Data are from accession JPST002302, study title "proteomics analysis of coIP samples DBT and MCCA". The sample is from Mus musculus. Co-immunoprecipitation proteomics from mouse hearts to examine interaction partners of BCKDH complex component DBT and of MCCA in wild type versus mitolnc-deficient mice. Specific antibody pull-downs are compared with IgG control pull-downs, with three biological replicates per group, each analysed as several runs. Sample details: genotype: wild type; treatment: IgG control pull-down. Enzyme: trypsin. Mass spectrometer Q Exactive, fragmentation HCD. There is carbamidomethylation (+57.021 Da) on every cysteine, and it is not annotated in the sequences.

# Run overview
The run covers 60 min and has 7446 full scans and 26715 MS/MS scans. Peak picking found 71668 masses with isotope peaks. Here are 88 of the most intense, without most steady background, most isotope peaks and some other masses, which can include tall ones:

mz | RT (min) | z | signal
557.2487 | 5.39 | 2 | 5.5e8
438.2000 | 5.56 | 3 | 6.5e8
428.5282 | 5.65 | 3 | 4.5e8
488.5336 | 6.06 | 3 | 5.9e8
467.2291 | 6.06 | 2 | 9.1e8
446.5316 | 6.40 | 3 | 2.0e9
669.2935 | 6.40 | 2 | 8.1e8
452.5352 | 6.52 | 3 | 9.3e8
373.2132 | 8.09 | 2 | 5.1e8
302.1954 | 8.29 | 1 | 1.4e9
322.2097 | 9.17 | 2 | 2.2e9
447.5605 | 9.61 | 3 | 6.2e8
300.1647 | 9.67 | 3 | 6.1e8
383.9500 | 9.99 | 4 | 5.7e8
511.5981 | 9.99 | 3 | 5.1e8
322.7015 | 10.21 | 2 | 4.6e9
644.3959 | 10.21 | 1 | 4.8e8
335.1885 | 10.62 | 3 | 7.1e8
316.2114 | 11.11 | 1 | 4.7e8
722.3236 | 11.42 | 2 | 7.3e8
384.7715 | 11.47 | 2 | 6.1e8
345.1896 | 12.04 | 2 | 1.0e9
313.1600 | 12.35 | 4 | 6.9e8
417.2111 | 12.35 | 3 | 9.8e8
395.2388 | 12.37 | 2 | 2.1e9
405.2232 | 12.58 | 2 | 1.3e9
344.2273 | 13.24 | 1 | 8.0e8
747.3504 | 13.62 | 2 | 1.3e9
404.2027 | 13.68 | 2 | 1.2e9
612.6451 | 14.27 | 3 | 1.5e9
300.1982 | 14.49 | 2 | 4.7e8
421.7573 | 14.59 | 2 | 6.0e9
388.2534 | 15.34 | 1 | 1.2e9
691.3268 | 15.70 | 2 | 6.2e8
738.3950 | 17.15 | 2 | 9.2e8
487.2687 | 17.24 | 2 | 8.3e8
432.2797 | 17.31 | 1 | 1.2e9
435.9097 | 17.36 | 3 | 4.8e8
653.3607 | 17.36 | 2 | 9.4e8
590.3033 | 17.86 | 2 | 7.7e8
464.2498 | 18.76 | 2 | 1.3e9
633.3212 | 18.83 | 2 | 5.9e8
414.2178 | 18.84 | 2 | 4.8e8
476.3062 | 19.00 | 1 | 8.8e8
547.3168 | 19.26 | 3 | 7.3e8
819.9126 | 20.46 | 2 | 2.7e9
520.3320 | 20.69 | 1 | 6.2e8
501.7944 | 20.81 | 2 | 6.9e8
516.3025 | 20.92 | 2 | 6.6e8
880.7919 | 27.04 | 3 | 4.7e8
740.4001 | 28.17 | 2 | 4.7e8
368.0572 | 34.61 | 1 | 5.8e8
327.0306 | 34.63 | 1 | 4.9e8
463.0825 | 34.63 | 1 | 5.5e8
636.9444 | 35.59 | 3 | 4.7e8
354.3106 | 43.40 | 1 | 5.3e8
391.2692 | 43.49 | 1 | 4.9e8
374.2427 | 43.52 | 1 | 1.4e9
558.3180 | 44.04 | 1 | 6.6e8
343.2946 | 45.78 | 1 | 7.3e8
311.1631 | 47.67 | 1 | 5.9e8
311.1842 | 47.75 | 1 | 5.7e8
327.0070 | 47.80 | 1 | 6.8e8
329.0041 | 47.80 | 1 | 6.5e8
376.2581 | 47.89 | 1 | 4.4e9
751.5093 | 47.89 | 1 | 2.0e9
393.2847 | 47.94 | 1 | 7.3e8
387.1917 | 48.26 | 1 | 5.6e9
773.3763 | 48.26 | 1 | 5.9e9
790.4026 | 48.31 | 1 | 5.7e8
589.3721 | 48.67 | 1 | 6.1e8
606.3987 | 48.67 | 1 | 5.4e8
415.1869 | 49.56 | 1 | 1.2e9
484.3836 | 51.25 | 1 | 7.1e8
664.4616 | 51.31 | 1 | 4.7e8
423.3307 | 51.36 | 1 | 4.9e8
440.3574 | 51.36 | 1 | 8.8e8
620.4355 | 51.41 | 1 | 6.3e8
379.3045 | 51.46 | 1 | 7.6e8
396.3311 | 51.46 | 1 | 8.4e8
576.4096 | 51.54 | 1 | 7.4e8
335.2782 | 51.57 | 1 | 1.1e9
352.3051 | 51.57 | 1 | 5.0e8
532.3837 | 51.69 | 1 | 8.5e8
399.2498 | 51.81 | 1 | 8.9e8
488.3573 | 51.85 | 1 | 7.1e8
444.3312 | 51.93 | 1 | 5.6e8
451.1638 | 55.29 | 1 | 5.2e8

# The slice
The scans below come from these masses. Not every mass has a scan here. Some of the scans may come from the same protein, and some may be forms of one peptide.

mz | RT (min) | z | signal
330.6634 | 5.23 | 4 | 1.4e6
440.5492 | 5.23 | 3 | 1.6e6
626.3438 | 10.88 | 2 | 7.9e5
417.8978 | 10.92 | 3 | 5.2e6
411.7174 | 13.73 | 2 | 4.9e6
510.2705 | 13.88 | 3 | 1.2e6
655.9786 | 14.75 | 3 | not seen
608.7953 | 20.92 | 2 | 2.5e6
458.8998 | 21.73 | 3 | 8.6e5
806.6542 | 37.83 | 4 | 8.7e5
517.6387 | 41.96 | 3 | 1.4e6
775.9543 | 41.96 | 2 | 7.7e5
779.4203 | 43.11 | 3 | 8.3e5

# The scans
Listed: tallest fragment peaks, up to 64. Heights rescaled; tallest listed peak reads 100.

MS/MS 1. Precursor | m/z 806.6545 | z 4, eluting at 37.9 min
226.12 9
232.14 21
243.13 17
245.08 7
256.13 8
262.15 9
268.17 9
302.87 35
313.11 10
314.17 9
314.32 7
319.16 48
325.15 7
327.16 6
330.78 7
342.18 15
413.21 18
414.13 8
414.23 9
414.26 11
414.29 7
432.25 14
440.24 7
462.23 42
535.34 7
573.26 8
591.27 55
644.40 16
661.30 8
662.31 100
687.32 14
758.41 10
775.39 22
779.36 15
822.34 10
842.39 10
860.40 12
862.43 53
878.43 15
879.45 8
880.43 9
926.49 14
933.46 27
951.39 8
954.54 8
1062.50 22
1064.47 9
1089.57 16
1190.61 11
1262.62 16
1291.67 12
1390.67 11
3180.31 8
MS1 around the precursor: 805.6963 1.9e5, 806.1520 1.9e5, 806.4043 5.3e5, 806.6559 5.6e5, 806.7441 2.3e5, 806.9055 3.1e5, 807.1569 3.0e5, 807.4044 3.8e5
Proposed peptides:
1. TVNSLEIELQAQQSM[+15.9949]RDALDSTLAETEGR at M+2 | moderate
2. TVN[+0.9840]SLEIELQAQQSM[+15.9949]RDALDSTLAETEGR at M+1 | very low
Peak identities, assuming the first:
  232.14 y2
  462.23 y4
  591.27 y5
  662.31 y6
  775.39 y7
  1262.62 y12
  573.26 y5-H2O
  314.17 int(LAE)

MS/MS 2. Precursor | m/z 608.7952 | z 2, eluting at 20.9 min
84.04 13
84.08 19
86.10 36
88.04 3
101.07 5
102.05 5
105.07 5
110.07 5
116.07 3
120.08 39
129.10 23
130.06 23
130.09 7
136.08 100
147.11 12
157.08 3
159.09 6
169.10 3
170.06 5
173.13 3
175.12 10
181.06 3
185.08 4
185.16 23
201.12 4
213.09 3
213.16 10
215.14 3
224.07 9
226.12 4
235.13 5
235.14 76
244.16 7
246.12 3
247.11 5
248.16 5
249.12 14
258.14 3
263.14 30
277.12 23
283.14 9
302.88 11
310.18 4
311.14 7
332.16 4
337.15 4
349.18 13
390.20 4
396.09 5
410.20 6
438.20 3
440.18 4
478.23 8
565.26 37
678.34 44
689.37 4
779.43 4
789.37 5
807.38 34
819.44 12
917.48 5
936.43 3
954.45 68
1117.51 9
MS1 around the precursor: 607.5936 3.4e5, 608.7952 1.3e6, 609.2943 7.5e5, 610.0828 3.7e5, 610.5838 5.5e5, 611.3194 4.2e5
Proposed peptides:
1. VYFEISESSR | very high
Peak identities:
  175.12 y1
  349.18 y3
  478.23 y4
  565.26 y5
  678.34 y6
  807.38 y7
  954.45 y8
  1117.51 y9
  263.14 b2
  410.20 b3
  332.16 y3-NH3
  789.37 y7-H2O
  936.43 y8-H2O
  235.14 a2
  173.13 int(IS-CO)
  201.12 int(IS)
  249.12 int(FE-CO)
  277.12 int(FE)
  283.14 int(YF-CO)
  311.14 int(YF)
  390.20 int(FEI)
  440.18 int(YFE)
  84.04 imm. E-H2O
  86.10 imm. L/I
  102.05 imm. E
  120.08 imm. F
  136.08 imm. Y

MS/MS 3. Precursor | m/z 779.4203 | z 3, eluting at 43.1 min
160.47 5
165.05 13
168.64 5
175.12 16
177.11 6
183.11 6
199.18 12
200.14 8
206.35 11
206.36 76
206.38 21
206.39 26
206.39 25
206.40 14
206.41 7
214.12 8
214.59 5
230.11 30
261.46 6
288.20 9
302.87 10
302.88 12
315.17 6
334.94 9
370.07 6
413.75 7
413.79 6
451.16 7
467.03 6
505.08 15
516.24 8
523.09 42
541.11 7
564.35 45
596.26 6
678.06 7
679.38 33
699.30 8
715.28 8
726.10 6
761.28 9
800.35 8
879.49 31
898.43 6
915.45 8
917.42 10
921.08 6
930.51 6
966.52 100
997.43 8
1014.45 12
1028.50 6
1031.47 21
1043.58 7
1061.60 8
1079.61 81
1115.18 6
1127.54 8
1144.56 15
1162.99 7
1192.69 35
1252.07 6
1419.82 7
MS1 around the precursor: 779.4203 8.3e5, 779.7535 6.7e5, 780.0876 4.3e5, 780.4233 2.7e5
Proposed peptides:
1. TQTGNNTTVNIIISTVDYLLR | very high
Peak identities:
  175.12 y1
  288.20 y2
  564.35 y4
  679.38 y5
  879.49 y7
  966.52 y8
  1079.61 y9
  1192.69 y10
  1419.82 y12
  230.11 b2
  917.42 b9
  1031.47 b10
  1144.56 b11
  1061.60 y9-H2O
  699.30 b7-H2O
  800.35 b8-H2O
  1014.45 b10-NH3
  1127.54 b11-NH3
  214.12 int(VN)
  315.17 int(TVN)

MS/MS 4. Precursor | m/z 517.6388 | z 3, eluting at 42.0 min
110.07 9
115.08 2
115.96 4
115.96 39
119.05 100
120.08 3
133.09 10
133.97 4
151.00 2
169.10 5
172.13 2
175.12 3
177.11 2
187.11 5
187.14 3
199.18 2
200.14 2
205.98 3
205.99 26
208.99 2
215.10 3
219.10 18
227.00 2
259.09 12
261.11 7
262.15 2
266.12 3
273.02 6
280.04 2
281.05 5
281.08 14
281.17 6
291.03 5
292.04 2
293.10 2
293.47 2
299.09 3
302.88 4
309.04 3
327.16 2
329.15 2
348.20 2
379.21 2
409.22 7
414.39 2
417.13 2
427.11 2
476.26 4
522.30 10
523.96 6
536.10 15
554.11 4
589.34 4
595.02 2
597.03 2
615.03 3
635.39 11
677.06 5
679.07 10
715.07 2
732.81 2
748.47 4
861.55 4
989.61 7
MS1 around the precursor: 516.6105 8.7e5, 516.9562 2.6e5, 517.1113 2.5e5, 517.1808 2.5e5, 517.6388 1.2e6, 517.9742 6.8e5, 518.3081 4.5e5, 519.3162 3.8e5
Proposed peptides:
1. VDPLHQLILLFSR | very high
Peak identities:
  175.12 y1
  262.15 y2
  409.22 y3
  522.30 y4
  635.39 y5
  748.47 y6
  861.55 y7
  989.61 y8
  215.10 b2
  187.11 a2
  110.07 imm. H
  120.08 imm. F

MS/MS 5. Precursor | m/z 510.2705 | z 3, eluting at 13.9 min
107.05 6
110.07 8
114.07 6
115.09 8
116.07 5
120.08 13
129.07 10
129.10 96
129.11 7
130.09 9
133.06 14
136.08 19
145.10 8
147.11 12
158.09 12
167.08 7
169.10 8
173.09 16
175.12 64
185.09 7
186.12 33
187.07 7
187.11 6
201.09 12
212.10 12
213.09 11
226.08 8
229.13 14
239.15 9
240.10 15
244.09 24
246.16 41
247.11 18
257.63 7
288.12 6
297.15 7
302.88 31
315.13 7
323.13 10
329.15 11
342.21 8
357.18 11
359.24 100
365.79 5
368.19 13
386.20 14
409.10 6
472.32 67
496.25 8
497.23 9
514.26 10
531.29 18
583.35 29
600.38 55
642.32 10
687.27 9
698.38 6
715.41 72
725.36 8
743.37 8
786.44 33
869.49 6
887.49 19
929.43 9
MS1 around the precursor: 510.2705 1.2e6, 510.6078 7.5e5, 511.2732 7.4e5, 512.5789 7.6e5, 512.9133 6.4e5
Proposed peptides:
1. GKAEQQTADQLLAR | high
Peak identities:
  175.12 y1
  246.16 y2
  359.24 y3
  472.32 y4
  600.38 y5
  715.41 y6
  786.44 y7
  887.49 y8
  186.12 b2
  386.20 b4
  514.26 b5
  257.63 b5^2
  642.32 b6
  743.37 b7
  929.43 b9
  158.09 y1-NH3
  229.13 y2-NH3
  342.21 y3-NH3
  583.35 y5-NH3
  698.38 y6-NH3
  869.49 y8-H2O
  169.10 b2-NH3
  239.15 b3-H2O
  120.08 b3-H2O^2
  368.19 b4-H2O
  185.09 b4-NH3^2
  496.25 b5-H2O
  497.23 b5-NH3
  725.36 b7-H2O
  145.10 int(TA-CO)
  173.09 int(TA)
  187.07 int(AD)
  201.09 int(AE)
  244.09 int(DQ)
  288.12 int(TAD)
  315.13 int(ADQ)
  329.15 int(AEQ)
  357.18 int(DQL)

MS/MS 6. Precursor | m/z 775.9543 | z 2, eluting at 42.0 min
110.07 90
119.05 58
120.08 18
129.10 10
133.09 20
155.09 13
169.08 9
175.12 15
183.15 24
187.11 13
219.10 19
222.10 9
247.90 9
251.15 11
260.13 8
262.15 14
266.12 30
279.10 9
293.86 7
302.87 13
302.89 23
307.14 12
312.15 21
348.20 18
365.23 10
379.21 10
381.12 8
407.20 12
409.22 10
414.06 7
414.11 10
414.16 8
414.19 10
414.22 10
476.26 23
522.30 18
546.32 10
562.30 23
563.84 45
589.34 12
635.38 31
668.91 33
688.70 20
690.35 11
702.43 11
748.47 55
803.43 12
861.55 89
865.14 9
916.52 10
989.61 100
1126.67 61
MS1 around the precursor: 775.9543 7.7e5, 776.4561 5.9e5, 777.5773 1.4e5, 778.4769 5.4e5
Same neutral mass as scan 4, at another charge and at about the same time. The peaks in common include scan 4's y1, y2, y3, y4, y5, y6, y7 and y8.
Proposed peptides:
1. VDPLHQLILLFSR | very high
Peak identities:
  175.12 y1
  262.15 y2
  409.22 y3
  522.30 y4
  635.38 y5
  748.47 y6
  861.55 y7
  989.61 y8
  1126.67 y9
  563.84 y9^2
  668.91 y11^2
  312.15 b3
  562.30 b5
  690.35 b6
  803.43 b7
  916.52 b8
  187.11 a2
  251.15 int(LH)
  266.12 int(HQ)
  348.20 int(PLH)
  379.21 int(LHQ)
  476.26 int(PLHQ)
  589.34 int(PLHQL)
  702.43 int(PLHQLI)
  110.07 imm. H
  120.08 imm. F

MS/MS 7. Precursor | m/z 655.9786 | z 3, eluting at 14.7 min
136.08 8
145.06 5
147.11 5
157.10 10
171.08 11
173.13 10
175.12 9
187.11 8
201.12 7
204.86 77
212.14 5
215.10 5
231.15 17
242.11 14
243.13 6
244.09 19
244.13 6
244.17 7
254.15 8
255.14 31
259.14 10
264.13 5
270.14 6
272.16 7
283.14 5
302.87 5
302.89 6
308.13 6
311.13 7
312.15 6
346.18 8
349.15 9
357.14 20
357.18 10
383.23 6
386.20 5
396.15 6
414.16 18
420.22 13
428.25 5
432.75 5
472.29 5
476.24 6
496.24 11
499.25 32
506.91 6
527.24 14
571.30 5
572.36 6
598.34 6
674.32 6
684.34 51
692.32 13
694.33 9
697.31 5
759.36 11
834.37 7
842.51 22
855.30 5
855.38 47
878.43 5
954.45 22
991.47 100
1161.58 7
Proposed peptides: unknown

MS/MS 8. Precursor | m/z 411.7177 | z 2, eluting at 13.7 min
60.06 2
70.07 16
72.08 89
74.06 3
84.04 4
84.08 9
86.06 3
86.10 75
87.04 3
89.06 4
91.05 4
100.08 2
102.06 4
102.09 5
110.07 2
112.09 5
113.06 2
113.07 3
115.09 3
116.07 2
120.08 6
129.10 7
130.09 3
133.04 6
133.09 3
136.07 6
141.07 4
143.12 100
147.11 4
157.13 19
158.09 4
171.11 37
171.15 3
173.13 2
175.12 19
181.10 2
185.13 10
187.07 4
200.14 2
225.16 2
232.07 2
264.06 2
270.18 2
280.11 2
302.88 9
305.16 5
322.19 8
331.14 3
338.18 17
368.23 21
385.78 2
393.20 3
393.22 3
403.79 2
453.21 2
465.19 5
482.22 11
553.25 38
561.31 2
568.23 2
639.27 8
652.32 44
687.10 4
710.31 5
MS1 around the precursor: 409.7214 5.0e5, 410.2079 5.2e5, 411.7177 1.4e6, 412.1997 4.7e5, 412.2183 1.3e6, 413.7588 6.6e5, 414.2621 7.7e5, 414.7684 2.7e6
Proposed peptides:
1. AVVACFR | very high
Peak identities:
  175.12 y1
  322.19 y2
  482.22 y3
  553.25 y4
  652.32 y5
  171.11 b2
  270.18 b3
  158.09 y1-NH3
  305.16 y2-NH3
  465.19 y3-NH3
  143.12 a2
  232.07 int(AC)
  331.14 int(VAC)
  72.08 imm. V
  112.09 imm. R-NH3
  120.08 imm. F
  133.04 imm. C(cam)

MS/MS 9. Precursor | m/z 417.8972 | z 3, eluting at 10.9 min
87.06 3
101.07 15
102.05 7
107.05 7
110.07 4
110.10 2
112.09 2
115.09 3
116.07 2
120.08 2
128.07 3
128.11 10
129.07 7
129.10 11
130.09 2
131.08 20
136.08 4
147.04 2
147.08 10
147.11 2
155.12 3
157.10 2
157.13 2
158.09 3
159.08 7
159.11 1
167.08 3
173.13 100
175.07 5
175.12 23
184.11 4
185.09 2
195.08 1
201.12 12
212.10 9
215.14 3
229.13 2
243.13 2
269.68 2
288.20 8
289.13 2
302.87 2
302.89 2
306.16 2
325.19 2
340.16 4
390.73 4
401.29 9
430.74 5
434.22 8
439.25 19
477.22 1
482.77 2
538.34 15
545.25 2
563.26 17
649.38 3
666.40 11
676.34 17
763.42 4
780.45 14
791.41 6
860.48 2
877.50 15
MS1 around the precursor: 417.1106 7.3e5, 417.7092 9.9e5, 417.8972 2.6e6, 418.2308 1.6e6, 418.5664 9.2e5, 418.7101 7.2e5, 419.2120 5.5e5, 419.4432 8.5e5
Proposed peptides:
1. TVSSPNQHLLR | very high
Peak identities:
  175.12 y1
  288.20 y2
  401.29 y3
  538.34 y4
  269.68 y4^2
  666.40 y5
  780.45 y6
  390.73 y6^2
  877.50 y7
  439.25 y7^2
  482.77 y8^2
  201.12 b2
  158.09 y1-NH3
  649.38 y5-NH3
  325.19 y5-NH3^2
  763.42 y6-NH3
  860.48 y7-NH3
  430.74 y7-NH3^2
  173.13 a2
  147.08 int(SS-CO)
  157.10 int(SP-CO)
  167.08 int(SP-H2O)
  175.07 int(SS)
  184.11 int(PN-CO)
  185.09 int(SP)
  212.10 int(PN)
  340.16 int(PNQ)
  477.22 int(PNQH)
  87.06 imm. N
  101.07 imm. Q
  110.07 imm. H
  112.09 imm. R-NH3

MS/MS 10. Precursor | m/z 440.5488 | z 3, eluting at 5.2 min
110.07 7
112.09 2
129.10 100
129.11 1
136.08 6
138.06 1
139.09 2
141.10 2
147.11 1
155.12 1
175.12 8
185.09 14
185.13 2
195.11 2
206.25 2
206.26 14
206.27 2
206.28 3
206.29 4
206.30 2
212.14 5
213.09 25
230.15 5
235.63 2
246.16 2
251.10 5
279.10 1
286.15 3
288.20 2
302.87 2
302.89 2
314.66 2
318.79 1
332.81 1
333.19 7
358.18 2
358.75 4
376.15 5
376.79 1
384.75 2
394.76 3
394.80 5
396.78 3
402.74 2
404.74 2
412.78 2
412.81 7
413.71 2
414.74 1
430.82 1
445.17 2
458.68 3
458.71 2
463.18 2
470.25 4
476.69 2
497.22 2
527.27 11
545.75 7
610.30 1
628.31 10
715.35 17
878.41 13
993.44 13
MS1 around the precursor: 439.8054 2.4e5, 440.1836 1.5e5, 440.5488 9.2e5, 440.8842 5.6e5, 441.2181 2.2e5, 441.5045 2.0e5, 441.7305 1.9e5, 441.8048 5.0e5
Proposed peptides:
1. TKPDYSTGHSAR | very high
Peak identities:
  175.12 y1
  246.16 y2
  333.19 y3
  470.25 y4
  235.63 y4^2
  527.27 y5
  628.31 y6
  314.66 y6^2
  715.35 y7
  358.18 y7^2
  878.41 y8
  993.44 y9
  497.22 y9^2
  545.75 y10^2
  230.15 b2
  610.30 y6-H2O
  212.14 b2-H2O
  376.15 int(PDY)
  463.18 int(PDYS)
  110.07 imm. H
  112.09 imm. R-NH3
  136.08 imm. Y

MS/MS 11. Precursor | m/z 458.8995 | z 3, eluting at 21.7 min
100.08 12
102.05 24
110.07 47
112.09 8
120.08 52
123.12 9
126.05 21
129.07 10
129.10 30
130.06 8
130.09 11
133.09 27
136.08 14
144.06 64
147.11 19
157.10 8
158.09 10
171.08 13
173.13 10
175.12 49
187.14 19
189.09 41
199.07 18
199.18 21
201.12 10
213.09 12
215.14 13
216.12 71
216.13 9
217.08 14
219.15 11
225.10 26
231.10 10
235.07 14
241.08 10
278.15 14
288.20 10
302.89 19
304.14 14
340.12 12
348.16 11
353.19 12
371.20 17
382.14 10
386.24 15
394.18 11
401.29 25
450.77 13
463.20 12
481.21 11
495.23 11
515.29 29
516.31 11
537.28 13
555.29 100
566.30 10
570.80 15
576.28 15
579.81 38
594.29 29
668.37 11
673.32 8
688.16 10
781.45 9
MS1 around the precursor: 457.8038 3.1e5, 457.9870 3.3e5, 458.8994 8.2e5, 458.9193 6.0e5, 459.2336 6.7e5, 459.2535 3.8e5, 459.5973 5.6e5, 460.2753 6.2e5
Proposed peptides:
1. DTEEEVRDIIR | very high
Peak identities:
  175.12 y1
  288.20 y2
  401.29 y3
  516.31 y4
  386.24 y6^2
  450.77 y7^2
  515.29 y8^2
  579.81 y9^2
  217.08 b2
  158.09 y1-NH3
  570.80 y9-H2O^2
  199.07 b2-H2O
  189.09 a2
  371.20 int(VRD)
  102.05 imm. E
  112.09 imm. R-NH3

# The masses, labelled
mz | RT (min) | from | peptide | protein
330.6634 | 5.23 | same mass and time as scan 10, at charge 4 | TKPDYSTGHSAR | Ryr2
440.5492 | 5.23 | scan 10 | TKPDYSTGHSAR | Ryr2
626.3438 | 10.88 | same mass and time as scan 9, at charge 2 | TVSSPNQHLLR | Ryr2
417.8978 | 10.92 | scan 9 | TVSSPNQHLLR | Ryr2
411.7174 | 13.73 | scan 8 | AVVACFR | Ryr2 (or a close relative)
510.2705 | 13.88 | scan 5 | GKAEQQTADQLLAR | Lamc1
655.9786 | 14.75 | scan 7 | unassigned | -
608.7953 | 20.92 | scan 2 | VYFEISESSR | Ryr2 (or a close relative)
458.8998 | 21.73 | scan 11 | DTEEEVRDIIR | Ryr2
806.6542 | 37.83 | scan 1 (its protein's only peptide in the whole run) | TVNSLEIELQAQQSM[+15.9949]RDALDSTLAETEGR at M+2 (uncertain) | Krt35 (or a close relative), a contaminant (rests on one peptide)
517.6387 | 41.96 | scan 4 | VDPLHQLILLFSR | Ryr2
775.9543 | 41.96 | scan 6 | VDPLHQLILLFSR | Ryr2
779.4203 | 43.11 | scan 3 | TQTGNNTTVNIIISTVDYLLR | Ryr2

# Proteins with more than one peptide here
- Scans 2, 3, 4, 6, 8, 9, 10 and 11: 7 peptides of Ryanodine receptor 2 (Ryr2, E9Q401). These scans cover residues 740-750, 1393-1404, 3499-3509, 3597-3603, 3660-3672, 3859-3879 and 4147-4156 of its 4966 residues. 2 of the peptides could also come from a close relative.